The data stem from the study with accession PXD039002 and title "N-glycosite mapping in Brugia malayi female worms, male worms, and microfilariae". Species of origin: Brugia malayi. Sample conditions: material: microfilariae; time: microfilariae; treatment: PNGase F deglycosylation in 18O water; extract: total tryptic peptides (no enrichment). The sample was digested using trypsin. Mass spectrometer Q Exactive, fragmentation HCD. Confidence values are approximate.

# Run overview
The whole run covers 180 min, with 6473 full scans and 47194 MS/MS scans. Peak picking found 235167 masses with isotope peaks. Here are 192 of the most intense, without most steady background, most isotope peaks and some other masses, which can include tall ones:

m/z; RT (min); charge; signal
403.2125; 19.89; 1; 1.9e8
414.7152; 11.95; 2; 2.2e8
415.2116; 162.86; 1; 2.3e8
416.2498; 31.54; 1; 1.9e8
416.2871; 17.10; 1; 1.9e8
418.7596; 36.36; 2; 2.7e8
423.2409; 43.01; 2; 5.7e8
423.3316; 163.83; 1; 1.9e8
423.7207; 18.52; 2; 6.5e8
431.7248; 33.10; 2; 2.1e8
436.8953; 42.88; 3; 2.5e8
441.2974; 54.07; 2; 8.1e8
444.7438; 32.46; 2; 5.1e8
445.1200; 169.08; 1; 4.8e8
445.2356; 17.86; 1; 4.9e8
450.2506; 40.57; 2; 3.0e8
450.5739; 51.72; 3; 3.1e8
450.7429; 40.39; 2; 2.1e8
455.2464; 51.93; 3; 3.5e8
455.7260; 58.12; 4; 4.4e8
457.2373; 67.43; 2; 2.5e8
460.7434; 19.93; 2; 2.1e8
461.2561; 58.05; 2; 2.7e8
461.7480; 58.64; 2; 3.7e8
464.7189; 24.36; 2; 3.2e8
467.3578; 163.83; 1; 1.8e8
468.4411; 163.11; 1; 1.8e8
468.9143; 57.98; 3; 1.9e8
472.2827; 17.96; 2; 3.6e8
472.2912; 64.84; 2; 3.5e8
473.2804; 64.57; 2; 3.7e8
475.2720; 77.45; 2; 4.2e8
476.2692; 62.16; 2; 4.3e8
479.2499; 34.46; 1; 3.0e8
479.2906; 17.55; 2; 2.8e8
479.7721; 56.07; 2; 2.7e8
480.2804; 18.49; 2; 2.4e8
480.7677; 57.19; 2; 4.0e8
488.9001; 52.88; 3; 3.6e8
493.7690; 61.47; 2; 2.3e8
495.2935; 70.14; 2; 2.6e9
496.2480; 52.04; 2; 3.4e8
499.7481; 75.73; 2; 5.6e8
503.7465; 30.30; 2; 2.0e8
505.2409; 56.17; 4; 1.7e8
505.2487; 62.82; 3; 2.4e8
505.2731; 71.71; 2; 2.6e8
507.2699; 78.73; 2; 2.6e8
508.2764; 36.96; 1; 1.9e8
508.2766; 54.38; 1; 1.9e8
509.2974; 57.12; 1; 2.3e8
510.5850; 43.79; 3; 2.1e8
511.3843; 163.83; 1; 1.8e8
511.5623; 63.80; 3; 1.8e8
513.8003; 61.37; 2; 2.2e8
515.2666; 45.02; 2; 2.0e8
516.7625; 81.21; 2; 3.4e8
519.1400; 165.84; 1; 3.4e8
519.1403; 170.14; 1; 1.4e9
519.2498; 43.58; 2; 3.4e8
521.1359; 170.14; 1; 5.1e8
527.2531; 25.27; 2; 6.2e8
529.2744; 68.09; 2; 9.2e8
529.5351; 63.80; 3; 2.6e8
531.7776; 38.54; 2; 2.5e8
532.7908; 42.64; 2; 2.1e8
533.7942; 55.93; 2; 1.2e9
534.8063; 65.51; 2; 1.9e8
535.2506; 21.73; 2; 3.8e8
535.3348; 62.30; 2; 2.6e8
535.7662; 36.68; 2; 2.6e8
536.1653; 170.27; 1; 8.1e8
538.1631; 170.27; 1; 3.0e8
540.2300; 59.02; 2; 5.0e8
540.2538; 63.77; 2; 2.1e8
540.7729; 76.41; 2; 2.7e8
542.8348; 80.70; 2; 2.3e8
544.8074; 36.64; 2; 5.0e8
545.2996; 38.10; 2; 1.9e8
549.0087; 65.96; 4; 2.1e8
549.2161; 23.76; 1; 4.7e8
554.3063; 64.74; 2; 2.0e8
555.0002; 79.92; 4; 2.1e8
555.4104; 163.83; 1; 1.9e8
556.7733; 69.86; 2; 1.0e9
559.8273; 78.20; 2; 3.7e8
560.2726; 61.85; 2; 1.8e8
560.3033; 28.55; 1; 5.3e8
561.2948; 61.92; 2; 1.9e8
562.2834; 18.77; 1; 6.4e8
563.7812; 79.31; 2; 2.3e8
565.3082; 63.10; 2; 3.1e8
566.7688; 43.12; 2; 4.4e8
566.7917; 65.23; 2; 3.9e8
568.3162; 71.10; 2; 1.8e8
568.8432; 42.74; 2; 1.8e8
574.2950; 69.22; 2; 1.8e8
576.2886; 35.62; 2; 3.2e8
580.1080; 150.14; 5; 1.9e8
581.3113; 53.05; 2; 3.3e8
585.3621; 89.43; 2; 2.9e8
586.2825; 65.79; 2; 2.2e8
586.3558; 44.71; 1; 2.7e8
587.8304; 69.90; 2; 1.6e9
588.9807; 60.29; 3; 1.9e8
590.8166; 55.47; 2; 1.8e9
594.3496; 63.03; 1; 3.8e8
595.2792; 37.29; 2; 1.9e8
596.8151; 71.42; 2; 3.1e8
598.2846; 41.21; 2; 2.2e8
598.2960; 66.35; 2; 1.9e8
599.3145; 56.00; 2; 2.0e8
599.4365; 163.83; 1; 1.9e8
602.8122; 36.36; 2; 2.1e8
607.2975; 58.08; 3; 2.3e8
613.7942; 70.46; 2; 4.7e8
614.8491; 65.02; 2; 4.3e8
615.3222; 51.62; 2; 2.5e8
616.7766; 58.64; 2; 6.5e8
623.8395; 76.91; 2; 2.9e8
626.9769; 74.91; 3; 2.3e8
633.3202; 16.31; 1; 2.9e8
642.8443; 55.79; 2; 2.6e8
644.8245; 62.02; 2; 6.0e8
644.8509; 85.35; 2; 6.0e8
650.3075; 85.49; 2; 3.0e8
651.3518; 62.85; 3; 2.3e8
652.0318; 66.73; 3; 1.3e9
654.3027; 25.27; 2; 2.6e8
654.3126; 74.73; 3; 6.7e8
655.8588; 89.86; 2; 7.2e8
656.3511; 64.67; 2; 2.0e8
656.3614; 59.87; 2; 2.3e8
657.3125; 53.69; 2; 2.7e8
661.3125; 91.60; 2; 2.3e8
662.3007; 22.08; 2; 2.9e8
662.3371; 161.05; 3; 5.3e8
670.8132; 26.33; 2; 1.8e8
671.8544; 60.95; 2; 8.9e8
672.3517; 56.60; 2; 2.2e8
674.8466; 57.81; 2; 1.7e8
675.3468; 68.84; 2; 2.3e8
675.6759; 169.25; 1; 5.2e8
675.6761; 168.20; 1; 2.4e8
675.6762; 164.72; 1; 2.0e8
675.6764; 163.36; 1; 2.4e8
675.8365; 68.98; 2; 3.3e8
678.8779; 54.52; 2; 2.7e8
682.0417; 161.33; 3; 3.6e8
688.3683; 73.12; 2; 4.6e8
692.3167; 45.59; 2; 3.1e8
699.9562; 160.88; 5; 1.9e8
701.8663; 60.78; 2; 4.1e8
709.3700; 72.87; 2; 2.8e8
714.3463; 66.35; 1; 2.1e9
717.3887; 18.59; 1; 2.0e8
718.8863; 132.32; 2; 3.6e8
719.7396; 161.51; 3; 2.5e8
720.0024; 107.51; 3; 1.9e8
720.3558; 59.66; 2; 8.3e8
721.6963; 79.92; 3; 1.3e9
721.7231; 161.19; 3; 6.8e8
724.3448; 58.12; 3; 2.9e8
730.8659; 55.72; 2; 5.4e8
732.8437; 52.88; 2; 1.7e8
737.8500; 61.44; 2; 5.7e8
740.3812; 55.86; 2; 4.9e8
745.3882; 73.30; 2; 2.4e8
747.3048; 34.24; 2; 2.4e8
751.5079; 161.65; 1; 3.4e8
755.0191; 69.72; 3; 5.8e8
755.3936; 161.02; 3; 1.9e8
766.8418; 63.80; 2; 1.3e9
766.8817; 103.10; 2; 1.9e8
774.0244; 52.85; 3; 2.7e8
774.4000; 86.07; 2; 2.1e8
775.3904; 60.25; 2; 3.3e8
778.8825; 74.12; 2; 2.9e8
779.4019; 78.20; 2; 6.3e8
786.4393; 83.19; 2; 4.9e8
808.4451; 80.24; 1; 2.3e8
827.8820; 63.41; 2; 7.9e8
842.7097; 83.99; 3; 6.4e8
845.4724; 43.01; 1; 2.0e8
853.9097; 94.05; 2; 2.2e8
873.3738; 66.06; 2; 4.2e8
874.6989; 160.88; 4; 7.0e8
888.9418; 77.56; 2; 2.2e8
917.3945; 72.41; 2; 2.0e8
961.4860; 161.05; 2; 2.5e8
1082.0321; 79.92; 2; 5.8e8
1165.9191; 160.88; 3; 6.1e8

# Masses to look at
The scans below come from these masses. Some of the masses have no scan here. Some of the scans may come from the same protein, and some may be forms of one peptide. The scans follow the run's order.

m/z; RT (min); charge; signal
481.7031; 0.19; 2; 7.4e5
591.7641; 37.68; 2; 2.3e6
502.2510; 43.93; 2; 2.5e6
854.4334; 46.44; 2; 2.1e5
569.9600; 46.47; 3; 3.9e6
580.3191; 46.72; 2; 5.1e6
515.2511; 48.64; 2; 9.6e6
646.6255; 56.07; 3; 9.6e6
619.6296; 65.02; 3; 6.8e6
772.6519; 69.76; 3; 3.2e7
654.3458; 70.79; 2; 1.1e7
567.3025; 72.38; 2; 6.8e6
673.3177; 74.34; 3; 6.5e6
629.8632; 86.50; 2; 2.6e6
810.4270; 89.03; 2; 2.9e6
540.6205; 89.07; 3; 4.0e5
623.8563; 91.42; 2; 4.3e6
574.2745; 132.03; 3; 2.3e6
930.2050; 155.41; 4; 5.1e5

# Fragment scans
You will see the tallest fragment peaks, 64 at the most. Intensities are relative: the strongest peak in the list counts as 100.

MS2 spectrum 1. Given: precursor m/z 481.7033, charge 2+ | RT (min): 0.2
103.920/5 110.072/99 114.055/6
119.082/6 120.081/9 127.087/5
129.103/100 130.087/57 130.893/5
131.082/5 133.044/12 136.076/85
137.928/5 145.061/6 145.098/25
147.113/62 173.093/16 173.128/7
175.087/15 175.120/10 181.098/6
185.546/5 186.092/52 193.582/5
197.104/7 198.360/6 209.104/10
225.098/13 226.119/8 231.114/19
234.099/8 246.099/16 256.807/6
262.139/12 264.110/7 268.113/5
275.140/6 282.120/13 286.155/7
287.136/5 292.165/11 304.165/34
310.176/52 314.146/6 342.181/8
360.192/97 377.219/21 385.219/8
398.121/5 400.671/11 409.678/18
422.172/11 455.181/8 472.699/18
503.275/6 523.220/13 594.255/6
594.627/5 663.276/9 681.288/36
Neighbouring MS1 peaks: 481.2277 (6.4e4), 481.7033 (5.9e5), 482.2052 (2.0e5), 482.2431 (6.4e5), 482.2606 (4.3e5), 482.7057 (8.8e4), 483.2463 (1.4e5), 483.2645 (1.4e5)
Candidate: GSHSATC[Carbamidomethyl]DK [99%]
From: BMA-LAM-3 (bma-lam-3, A0A0I9N666)
Peak assignments:
mz,ion
110.072,Imm-H
129.103,y1-H2O
130.087,y1-NH3
133.044,Imm-C(cam)
145.061,b2
147.113,y1
262.139,y2
264.110,b3-H2O
282.120,b3
400.671,y7-H2O 2+
409.678,y7 2+
422.172,y3
472.699,p-H2O 2+
523.220,y4
594.255,y5
663.276,y6-H2O
681.288,y6

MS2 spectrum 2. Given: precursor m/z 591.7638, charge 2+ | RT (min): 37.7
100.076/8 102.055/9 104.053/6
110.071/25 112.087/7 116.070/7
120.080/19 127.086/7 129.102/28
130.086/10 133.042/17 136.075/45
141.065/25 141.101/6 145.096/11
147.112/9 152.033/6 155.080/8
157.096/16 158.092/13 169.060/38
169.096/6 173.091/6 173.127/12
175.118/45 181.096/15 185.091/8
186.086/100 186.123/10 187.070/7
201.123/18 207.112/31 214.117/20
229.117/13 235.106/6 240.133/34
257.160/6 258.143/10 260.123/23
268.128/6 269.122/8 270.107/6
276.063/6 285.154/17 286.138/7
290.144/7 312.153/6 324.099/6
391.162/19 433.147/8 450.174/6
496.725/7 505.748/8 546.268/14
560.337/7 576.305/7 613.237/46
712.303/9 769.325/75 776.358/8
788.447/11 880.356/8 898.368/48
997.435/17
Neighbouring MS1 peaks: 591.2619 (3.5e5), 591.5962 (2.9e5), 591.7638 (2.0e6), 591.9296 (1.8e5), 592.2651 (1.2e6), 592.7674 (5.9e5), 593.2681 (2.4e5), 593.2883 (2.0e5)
Candidate: ANVEGVYC[Carbamidomethyl]DR [99%]
From: BMA-LAM-3 (bma-lam-3, A0A0I9N666)
Peak assignments:
mz,ion
102.055,Imm-E
112.087,Imm-R-NH3
129.102,int. GV-CO
133.042,Imm-C(cam)
136.075,Imm-Y
157.096,int. GV
158.092,a2
169.060,b2-NH3
175.118,y1
186.086,b2
186.123,int. NV-CO
187.070,int. EG
201.123,int. VE-CO
214.117,int. NV
229.117,int. VE
257.160,a3
268.128,b3-NH3
276.063,int. C[Carbamidomethyl]D
285.154,b3
286.138,int. VEG
290.144,y2
324.099,int. YC[Carbamidomethyl]
433.147,y3-NH3
450.174,y3
613.237,y4
712.303,y5
769.325,y6
880.356,y7-H2O
898.368,y7
997.435,y8

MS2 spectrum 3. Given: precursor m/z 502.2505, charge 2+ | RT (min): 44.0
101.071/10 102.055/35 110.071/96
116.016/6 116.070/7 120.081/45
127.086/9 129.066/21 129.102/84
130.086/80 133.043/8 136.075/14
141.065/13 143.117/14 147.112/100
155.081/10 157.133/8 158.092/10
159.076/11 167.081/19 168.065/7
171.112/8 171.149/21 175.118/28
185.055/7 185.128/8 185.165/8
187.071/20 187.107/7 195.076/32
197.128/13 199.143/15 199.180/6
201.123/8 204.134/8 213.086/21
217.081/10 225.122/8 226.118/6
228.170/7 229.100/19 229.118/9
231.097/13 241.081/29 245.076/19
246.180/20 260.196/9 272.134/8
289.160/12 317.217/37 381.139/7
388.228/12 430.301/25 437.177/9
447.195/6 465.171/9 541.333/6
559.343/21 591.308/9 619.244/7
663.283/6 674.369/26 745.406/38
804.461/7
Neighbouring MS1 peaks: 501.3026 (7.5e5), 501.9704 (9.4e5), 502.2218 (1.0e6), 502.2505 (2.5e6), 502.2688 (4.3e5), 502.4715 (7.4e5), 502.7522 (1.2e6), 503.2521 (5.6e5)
Candidate: EEADELGLK [99%]
From: BMA-LAM-3 (bma-lam-3, A0A0I9N666)
Peak assignments:
mz,ion
102.055,a1
129.102,y1-H2O
130.086,y1-NH3
147.112,y1
231.097,a2
241.081,b2-H2O
260.196,y2
317.217,y3
430.301,y4
541.333,y5-H2O
559.343,y5
674.369,y6
745.406,y7

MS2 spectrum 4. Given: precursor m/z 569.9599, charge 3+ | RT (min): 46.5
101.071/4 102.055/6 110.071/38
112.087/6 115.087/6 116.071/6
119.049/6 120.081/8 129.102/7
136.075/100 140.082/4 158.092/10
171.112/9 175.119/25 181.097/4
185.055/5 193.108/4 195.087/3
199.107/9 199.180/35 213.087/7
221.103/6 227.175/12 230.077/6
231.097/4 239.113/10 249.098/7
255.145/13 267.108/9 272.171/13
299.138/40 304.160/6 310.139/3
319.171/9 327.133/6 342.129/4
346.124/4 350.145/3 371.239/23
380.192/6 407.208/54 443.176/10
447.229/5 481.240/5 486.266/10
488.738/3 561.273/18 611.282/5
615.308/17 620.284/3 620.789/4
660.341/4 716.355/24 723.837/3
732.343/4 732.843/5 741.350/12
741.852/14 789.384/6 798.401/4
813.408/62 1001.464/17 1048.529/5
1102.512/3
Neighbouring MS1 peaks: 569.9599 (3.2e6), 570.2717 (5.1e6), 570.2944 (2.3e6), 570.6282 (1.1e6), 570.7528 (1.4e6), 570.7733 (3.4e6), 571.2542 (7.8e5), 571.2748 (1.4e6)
Candidate: IILEHTPDEVNQSGR [99%]
From: BMA-LAM-3 (bma-lam-3, A0A0I9N666)
Peak assignments:
mz,ion
101.071,Imm-Q
102.055,Imm-E
110.071,Imm-H
112.087,Imm-R-NH3
158.092,y1-NH3
175.119,y1
199.180,a2
227.175,b2
319.171,y3
342.129,int. PDE
380.192,int. LEH
443.176,int. TPDE
447.229,y4
481.240,int. LEHT
561.273,y5
611.282,y11-H2O 2+
620.284,y11 2+
620.789,y11 2+ M+1
660.341,y6
732.343,y13-H2O 2+
732.843,y13-NH3 2+
741.350,y13 2+
741.852,y13 2+ M+1
789.384,y7
1001.464,y9
1048.529,b9
1102.512,y10

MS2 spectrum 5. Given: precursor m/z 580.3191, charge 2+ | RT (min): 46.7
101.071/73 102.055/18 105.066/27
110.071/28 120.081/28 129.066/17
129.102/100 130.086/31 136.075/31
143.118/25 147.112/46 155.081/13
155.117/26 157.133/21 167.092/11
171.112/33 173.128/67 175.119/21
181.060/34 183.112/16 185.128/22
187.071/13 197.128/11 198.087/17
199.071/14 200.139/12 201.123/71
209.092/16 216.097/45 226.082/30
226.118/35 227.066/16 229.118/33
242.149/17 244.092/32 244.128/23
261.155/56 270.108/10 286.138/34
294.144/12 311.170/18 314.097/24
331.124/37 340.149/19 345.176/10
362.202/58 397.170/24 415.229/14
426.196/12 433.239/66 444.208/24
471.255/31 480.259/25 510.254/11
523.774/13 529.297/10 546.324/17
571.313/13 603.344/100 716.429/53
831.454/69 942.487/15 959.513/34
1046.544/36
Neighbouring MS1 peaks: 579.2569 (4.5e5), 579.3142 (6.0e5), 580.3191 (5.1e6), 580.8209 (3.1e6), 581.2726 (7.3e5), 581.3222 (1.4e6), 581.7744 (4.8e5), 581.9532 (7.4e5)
Candidate: LSQDLGLATNK [99%]
From: BMA-LAM-3 (bma-lam-3, A0A0I9N666)
Peak assignments:
mz,ion
101.071,Imm-Q
129.102,y1-H2O
130.086,y1-NH3
143.118,int. LG-CO
147.112,y1
157.133,int. LA-CO
171.112,int. LG
173.128,a2
183.112,b2-H2O
185.128,int. LA
198.087,int. SQ-H2O
201.123,b2
216.097,int. SQ
229.118,int. DL
242.149,int. GLA
244.092,int. QD
244.128,y2-NH3
261.155,y2
286.138,int. DLG
311.170,b3-H2O
331.124,int. SQD
345.176,y3-NH3
362.202,y3
415.229,y4-H2O
426.196,b4-H2O
433.239,y4
444.208,b4
471.255,y9-H2O 2+
480.259,y9 2+
523.774,y10 2+
529.297,y5-NH3
546.324,y5
571.313,p-H2O 2+
603.344,y6
716.429,y7
831.454,y8
942.487,y9-NH3
959.513,y9
1046.544,y10

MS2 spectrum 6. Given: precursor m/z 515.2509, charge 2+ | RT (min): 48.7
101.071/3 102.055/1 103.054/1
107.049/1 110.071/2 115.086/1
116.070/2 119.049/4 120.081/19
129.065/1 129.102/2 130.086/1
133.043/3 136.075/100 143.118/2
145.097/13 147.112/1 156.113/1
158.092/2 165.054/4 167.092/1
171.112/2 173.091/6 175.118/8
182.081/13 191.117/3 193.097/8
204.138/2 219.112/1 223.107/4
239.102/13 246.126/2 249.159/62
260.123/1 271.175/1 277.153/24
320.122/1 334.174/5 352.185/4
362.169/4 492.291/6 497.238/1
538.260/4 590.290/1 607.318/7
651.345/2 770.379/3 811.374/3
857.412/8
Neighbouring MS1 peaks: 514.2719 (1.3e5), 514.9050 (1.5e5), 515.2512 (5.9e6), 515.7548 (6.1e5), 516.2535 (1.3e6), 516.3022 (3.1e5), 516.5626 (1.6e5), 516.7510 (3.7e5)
Candidate: TASYN[Deamidated]GFIR [60%]; other [40%]
From: BMA-LAM-3 (bma-lam-3, A0A0I9N666), if the peptide is right
Peak assignments:
mz,ion
120.081,Imm-F
136.075,Imm-Y
145.097,a2
158.092,y1-NH3
173.091,b2
175.118,y1
260.123,b3
271.175,y2-NH3
320.122,int. N[Deamidated]GF
492.291,y4
590.290,y5-NH3
607.318,y5
770.379,y6
857.412,y7

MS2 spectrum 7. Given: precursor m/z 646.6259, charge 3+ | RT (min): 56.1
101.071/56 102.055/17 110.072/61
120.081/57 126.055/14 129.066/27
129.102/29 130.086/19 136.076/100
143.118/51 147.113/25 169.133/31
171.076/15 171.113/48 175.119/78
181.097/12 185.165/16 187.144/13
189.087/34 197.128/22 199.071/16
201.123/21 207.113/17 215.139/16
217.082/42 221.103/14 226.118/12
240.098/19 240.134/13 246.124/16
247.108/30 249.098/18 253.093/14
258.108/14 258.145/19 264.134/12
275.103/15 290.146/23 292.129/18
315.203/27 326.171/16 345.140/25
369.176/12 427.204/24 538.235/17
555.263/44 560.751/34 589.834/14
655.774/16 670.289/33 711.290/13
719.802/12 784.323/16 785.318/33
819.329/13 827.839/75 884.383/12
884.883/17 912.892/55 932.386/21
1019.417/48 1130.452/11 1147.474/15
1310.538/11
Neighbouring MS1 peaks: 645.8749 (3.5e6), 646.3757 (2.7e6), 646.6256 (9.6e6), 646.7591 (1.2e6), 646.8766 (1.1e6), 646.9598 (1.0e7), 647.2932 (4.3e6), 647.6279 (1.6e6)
Candidate: IGISEQYQSFDDQHDR [99%]
From: BMA-LAM-3 (bma-lam-3, A0A0I9N666)
Peak assignments:
mz,ion
101.071,Imm-Q
102.055,Imm-E
110.072,Imm-H
120.081,Imm-F
136.076,Imm-Y
143.118,a2
171.113,b2
175.119,y1
189.087,int. SE-CO
199.071,int. SE-H2O
201.123,int. IS
217.082,int. SE
240.098,int. EQ-H2O
240.134,int. GIS-H2O
253.093,int. HD
258.108,int. EQ
258.145,int. GIS
264.134,int. QY-CO
290.146,y2
292.129,int. QY
345.140,int. SEQ
427.204,y3
538.235,y4-NH3
555.263,y4
655.774,y10 2+
670.289,y5
711.290,y11-NH3 2+
719.802,y11 2+
784.323,y12 2+
785.318,y6
819.329,y13-NH3 2+
827.839,y13 2+
884.383,y14 2+
884.883,y14 2+ M+1
912.892,y15 2+
932.386,y7
1019.417,y8
1130.452,y9-NH3
1147.474,y9
1310.538,y10

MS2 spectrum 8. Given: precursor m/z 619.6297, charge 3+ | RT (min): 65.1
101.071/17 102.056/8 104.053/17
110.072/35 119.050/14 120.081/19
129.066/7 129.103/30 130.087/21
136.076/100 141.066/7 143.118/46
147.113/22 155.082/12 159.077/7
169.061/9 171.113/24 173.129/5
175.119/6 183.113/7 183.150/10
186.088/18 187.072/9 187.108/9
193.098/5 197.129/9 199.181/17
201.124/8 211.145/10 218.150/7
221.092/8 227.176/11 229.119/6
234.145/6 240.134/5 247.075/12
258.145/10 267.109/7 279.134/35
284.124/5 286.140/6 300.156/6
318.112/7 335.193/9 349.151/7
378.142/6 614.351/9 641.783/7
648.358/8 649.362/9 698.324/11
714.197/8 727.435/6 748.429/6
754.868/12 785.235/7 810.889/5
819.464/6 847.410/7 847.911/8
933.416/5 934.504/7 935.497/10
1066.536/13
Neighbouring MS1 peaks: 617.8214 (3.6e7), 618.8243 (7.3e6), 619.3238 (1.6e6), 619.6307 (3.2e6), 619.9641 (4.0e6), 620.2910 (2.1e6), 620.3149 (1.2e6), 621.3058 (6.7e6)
Candidate: YGQLLDAYHEEYVEK [99%]
From: BMA-LAM-3 (bma-lam-3, A0A0I9N666)
Peak assignments:
mz,ion
101.071,Imm-Q
102.056,Imm-E
110.072,Imm-H
129.103,y1-H2O
130.087,y1-NH3
136.076,Imm-Y
147.113,y1
193.098,a2
221.092,b2
258.145,y2-H2O
300.156,int. LDA
349.151,b3
641.783,y10 2+
698.324,y11 2+
754.868,y12 2+
847.410,y14 2+
847.911,y14 2+ M+1

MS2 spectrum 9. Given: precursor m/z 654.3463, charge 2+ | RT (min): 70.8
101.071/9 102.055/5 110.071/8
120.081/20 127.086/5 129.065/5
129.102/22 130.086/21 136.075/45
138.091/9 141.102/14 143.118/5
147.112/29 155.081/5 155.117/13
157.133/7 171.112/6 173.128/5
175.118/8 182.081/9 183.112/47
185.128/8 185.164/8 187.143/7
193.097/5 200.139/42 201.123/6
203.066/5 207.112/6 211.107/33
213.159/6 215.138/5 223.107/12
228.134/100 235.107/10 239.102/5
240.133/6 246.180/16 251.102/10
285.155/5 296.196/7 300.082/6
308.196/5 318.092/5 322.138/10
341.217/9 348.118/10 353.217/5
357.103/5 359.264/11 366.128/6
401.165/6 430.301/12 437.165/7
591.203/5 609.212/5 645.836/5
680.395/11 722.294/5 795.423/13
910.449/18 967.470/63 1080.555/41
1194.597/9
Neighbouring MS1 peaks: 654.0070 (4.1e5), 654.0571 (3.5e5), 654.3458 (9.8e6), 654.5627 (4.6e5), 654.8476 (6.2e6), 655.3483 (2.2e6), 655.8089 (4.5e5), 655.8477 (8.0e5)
Candidate: INLGDDSYALVK [99%]
From: BMA-LAM-3 (bma-lam-3, A0A0I9N666)
Peak assignments:
mz,ion
129.102,y1-H2O
130.086,y1-NH3
136.075,Imm-Y
143.118,int. LG-CO
147.112,y1
157.133,int. AL-CO
171.112,int. LG
185.128,int. AL
185.164,int. LV-CO
200.139,a2
203.066,int. DS
207.112,int. YA-CO
211.107,b2-NH3
213.159,int. LV
223.107,int. SY-CO
228.134,b2
235.107,int. YA
246.180,y2
251.102,int. SY
285.155,int. NLG
300.082,int. DDS-H2O
318.092,int. DDS
322.138,int. SYA
341.217,b3
348.118,int. DSY-H2O
359.264,y3
366.128,int. DSY
401.165,int. LGDD
430.301,y4
437.165,int. DSYA
645.836,p-NH3 2+
680.395,y6
795.423,y7
910.449,y8
967.470,y9
1080.555,y10
1194.597,y11

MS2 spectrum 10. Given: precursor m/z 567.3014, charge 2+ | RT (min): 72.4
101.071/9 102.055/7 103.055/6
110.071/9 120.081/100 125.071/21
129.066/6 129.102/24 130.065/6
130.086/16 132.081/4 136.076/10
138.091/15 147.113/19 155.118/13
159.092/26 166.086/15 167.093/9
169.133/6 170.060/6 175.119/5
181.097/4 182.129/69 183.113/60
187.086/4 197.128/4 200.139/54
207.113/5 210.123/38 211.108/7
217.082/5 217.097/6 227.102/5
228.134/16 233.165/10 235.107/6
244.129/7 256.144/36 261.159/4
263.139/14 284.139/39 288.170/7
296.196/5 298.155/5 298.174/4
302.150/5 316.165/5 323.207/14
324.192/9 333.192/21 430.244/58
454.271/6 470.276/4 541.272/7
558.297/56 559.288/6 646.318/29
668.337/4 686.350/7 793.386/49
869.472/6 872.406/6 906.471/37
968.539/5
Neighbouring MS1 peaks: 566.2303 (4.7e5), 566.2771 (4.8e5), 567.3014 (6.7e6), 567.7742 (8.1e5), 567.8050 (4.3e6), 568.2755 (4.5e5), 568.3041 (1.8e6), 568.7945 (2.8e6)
Candidate: QVIFSEPWK [99%]
From: BMA-LAM-3 (bma-lam-3, A0A0I9N666)
Peak assignments:
mz,ion
101.071,a1
102.055,Imm-E
120.081,Imm-F
129.102,y1-H2O
130.086,y1-NH3
147.113,y1
159.092,Imm-W
200.139,a2
207.113,int. FS-CO
210.123,b2-H2O
211.108,b2-NH3
217.082,int. SE
217.097,int. FS-H2O
227.102,int. EP
228.134,b2
233.165,int. IF-CO
235.107,int. FS
256.144,int. PW-CO
261.159,int. IF
284.139,int. PW
316.165,y2-NH3
323.207,b3-H2O
324.192,b3-NH3
333.192,y2
430.244,y3
470.276,b4-H2O
541.272,y4-H2O
558.297,p-H2O 2+
559.288,y4
646.318,y5
686.350,b6-H2O
793.386,y6
906.471,y7

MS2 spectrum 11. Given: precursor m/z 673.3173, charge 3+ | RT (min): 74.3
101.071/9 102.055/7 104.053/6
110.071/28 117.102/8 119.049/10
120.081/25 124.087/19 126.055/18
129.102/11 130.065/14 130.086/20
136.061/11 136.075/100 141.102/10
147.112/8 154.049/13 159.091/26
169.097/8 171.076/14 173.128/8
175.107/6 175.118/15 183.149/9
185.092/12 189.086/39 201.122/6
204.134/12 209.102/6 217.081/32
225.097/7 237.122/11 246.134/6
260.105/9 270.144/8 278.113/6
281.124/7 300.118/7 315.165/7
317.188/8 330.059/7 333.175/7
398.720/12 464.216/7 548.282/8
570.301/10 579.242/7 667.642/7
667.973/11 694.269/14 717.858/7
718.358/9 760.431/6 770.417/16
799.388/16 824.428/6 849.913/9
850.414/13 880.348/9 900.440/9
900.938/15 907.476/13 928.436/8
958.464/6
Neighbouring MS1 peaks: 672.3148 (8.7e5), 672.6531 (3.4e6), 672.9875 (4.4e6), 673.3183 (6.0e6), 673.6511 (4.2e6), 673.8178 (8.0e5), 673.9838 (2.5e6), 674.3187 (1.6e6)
Candidate: SETTYNDGQLHSIFFTR isolated at M+2 [80%]; SETTYN[Deamidated]DGQLHSIFFTR isolated at M+1 [5%]; other [15%]
Either deamidation, or the instrument picked a heavier isotope.
From: BMA-LAM-3 (bma-lam-3, A0A0I9N666)
Peak assignments (first sequence):
mz,ion
101.071,Imm-Q
102.055,Imm-E
110.071,Imm-H
120.081,Imm-F
136.075,Imm-Y
175.118,y1
189.086,a2
217.081,b2
300.118,b3-H2O
570.301,y4
717.858,y12 2+
718.358,y12 2+ M+1
770.417,y6
799.388,y13 2+
849.913,y14 2+
850.414,y14 2+ M+1
900.440,y15 2+
900.938,y15 2+ M+1
907.476,y7

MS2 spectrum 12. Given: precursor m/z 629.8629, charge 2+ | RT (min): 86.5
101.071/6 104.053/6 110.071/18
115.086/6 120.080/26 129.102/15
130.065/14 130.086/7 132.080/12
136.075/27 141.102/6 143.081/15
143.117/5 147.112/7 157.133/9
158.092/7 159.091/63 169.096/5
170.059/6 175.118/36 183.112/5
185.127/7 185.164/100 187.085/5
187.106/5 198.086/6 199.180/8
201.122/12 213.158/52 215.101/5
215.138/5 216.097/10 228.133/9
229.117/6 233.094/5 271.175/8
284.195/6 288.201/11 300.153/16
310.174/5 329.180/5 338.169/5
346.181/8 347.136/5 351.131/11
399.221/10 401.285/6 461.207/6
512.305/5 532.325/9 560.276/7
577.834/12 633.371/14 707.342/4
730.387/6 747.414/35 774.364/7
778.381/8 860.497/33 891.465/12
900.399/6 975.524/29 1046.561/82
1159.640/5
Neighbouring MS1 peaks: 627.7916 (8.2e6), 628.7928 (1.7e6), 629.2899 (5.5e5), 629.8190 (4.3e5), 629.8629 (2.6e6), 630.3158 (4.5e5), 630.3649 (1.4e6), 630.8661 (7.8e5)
Candidate: VLADLNTMLIR [99%]
From: BMA-LAM-3 (bma-lam-3, A0A0I9N666)
Peak assignments:
mz,ion
104.053,Imm-M
157.133,int. LA-CO
158.092,y1-NH3
175.118,y1
185.127,int. LA
185.164,a2
198.086,int. NT-H2O
201.122,int. DL-CO
213.158,b2
216.097,int. NT
228.133,int. LN
229.117,int. DL
233.094,int. TM
271.175,y2-NH3
284.195,b3
288.201,y2
300.153,int. LAD
329.180,int. LNT
347.136,int. NTM
399.221,b4
401.285,y3
512.305,b5
532.325,y4
633.371,y5
730.387,y6-NH3
747.414,y6
860.497,y7
975.524,y8
1046.561,y9
1159.640,y10

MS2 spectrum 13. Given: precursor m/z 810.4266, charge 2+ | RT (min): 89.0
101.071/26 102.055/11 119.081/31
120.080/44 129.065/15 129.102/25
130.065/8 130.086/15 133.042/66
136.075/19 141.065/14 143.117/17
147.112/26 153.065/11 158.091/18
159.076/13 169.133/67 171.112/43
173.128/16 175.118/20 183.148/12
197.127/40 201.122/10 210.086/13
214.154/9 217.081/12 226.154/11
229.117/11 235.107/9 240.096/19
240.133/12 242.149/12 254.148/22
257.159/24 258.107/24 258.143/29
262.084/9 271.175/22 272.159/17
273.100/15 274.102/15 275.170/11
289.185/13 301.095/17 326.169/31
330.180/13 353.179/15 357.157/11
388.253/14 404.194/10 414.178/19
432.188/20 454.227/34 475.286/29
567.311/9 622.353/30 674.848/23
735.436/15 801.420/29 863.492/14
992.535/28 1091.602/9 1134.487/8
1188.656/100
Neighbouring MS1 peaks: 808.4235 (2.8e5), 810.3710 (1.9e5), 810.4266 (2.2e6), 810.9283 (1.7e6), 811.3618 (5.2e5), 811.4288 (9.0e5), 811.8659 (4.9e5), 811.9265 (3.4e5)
Candidate: IGTC[Carbamidomethyl]PVEQIFSLQK [99%]
From: BMA-LAM-3 (bma-lam-3, A0A0I9N666)
Peak assignments:
mz,ion
101.071,Imm-Q
102.055,Imm-E
120.080,Imm-F
129.102,y1-H2O
130.086,y1-NH3
133.042,Imm-C(cam)
141.065,int. GT-H2O
143.117,a2
147.112,y1
159.076,int. GT
169.133,int. PV-CO
171.112,b2
173.128,int. SL-CO
197.127,int. PV
201.122,int. SL
214.154,int. QI-CO
229.117,int. VE
235.107,int. FS
240.096,int. EQ-H2O
242.149,int. QI
254.148,b3-H2O
257.159,y2-H2O
258.107,int. EQ
258.143,y2-NH3
262.084,int. TC[Carbamidomethyl]
272.159,b3
275.170,y2
326.169,int. PVE
357.157,int. C[Carbamidomethyl]PV
388.253,y3
404.194,a4
414.178,b4-H2O
432.188,b4
454.227,int. PVEQ
475.286,y4
567.311,int. PVEQI
622.353,y5
674.848,y11 2+
735.436,y6
801.420,p-H2O 2+
863.492,y7
992.535,y8
1091.602,y9
1188.656,y10

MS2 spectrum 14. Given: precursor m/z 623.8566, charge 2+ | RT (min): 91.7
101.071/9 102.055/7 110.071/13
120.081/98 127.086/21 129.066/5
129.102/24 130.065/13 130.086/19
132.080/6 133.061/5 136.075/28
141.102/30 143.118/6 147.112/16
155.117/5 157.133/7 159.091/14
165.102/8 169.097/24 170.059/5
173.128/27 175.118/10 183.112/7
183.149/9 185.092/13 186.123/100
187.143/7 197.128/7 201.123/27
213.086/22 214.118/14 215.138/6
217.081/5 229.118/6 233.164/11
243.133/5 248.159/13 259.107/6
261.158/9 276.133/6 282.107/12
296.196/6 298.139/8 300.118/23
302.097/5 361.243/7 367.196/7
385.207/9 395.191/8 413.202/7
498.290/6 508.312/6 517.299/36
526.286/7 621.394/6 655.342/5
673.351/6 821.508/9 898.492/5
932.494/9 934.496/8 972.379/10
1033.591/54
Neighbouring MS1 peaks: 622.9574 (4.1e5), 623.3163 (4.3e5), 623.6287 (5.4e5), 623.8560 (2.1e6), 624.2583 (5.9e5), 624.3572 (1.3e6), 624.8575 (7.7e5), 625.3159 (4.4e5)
Candidate: NVPDSLLFLTK [99%]
From: BMA-LAM-3 (bma-lam-3, A0A0I9N666)
Peak assignments:
mz,ion
120.081,Imm-F
129.102,y1-H2O
130.086,y1-NH3
147.112,y1
173.128,int. SL-CO
183.112,int. SL-H2O
185.092,int. PD-CO
186.123,a2
187.143,int. LT-CO
197.128,int. VP
201.123,int. SL
213.086,int. PD
214.118,b2
215.138,int. LT
233.164,int. LF-CO
248.159,y2
261.158,int. LF
282.107,int. PDS-H2O
300.118,int. PDS
361.243,y3
413.202,int. PDSL
508.312,y4
517.299,y9 2+
526.286,int. PDSLL
621.394,y5
673.351,int. PDSLLF
821.508,y7
1033.591,y9

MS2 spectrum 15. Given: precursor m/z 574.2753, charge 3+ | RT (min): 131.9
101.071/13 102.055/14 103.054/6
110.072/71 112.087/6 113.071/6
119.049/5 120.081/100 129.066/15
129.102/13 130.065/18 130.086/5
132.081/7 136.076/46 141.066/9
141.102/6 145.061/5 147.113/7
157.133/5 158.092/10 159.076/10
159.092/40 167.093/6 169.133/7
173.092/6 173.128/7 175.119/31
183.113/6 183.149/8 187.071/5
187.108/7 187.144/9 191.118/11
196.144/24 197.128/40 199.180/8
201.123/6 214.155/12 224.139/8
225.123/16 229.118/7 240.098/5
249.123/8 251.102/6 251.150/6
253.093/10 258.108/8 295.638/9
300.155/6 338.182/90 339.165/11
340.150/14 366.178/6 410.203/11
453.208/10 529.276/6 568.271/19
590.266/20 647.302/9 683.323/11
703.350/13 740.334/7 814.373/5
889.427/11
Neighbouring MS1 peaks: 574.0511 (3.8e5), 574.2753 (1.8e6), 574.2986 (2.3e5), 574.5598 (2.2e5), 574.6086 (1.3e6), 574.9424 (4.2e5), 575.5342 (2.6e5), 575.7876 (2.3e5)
Candidate: QLDAFEQWLHDYR [99%]
From: BMA-LAM-3 (bma-lam-3, A0A0I9N666)
Peak assignments:
mz,ion
101.071,a1
102.055,Imm-E
110.072,Imm-H
112.087,Imm-R-NH3
120.081,Imm-F
136.076,Imm-Y
158.092,y1-NH3
159.076,int. DA-CO
159.092,Imm-W
175.119,y1
187.071,int. DA
201.123,int. LD-CO
214.155,a2
224.139,b2-H2O
225.123,b2-NH3
229.118,int. LD
240.098,int. EQ-H2O
251.150,int. LH
253.093,int. HD
258.108,int. EQ
295.638,y4 2+
300.155,int. LDA
338.182,y2
339.165,b3-H2O
340.150,b3-NH3
366.178,int. LHD
410.203,b4-H2O
453.208,y3
568.271,p-H2O 3+
590.266,y4
647.302,y9 2+
703.350,y5
740.334,y11 2+
814.373,b7-H2O
889.427,y6

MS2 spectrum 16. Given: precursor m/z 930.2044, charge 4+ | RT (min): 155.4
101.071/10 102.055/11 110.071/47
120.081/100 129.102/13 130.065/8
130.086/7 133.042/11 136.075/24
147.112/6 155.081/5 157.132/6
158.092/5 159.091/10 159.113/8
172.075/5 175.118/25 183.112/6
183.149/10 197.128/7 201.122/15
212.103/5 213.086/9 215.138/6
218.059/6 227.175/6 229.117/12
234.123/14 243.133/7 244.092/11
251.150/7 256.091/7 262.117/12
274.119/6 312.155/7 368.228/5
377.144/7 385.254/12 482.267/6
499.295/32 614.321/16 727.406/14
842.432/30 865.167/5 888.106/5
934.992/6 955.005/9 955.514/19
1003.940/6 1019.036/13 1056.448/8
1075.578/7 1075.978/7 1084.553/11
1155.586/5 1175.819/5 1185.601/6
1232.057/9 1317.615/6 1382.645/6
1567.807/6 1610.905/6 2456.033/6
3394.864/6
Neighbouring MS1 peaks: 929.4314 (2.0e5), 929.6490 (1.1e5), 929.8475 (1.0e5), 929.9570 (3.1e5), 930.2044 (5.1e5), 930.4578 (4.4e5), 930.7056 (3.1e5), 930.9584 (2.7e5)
Candidate: NFDIHWNEFFGC[Carbamidomethyl]IQSVRPSQVAELDLDNPIR isolated at M+1 [99%]
From: BMA-LAM-3 (bma-lam-3, A0A0I9N666)
Peak assignments:
mz,ion
101.071,Imm-Q
102.055,Imm-E
110.071,Imm-H
120.081,Imm-F
133.042,Imm-C(cam)
158.092,y1-NH3
159.091,Imm-W
175.118,y1
201.122,int. DI-CO
212.103,int. NP
215.138,int. EL-CO
218.059,int. GC[Carbamidomethyl]
229.117,int. DI
234.123,a2
243.133,int. EL
244.092,int. NE
251.150,int. IH
262.117,b2
274.119,int. C[Carbamidomethyl]I
368.228,y3-NH3
377.144,b3
385.254,y3
482.267,y4-NH3
499.295,y4
614.321,y5
727.406,y6
842.432,y7
955.005,y17 2+
955.514,y8
1019.036,y18 2+
1056.448,b8
1075.578,y19 2+
1075.978,b17 2+
1084.553,y9
1155.586,y10
1232.057,b20 2+

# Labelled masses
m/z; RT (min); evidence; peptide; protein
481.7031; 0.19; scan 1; GSHSATC[Carbamidomethyl]DK; bma-lam-3
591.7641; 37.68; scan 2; ANVEGVYC[Carbamidomethyl]DR; bma-lam-3
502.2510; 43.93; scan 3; EEADELGLK; bma-lam-3
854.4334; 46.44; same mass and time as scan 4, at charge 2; IILEHTPDEVNQSGR; bma-lam-3
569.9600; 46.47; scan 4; IILEHTPDEVNQSGR; bma-lam-3
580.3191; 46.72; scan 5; LSQDLGLATNK; bma-lam-3
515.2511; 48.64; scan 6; TASYN[Deamidated]GFIR (uncertain); bma-lam-3, if the peptide is right
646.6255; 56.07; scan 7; IGISEQYQSFDDQHDR; bma-lam-3
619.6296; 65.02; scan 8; YGQLLDAYHEEYVEK; bma-lam-3
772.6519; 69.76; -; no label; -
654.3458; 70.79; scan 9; INLGDDSYALVK; bma-lam-3
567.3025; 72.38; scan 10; QVIFSEPWK; bma-lam-3
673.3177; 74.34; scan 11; SETTYNDGQLHSIFFTR isolated at M+2 (uncertain); bma-lam-3
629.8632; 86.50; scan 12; VLADLNTMLIR; bma-lam-3
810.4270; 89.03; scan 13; IGTC[Carbamidomethyl]PVEQIFSLQK; bma-lam-3
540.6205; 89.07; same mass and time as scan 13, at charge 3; IGTC[Carbamidomethyl]PVEQIFSLQK; bma-lam-3
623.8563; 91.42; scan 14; NVPDSLLFLTK; bma-lam-3
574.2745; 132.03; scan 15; QLDAFEQWLHDYR; bma-lam-3
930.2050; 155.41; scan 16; NFDIHWNEFFGC[Carbamidomethyl]IQSVRPSQVAELDLDNPIR isolated at M+1; bma-lam-3

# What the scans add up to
- Scans 1, 2, 3, 4, 5, 7, 8, 9, 10, 11, 12, 13, 14, 15 and 16: 15 peptides of BMA-LAM-3 (bma-lam-3, A0A0I9N666). These scans cover residues 494-503, 672-682, 935-943, 1297-1305, 1390-1404, 1879-1891, 1984-1998, 2086-2094, 2122-2137, 2280-2290, 2407-2417, 2518-2529, 2597-2627, 2737-2753 and 2832-2845 of its 3332 residues. Scan 6 may belong here too.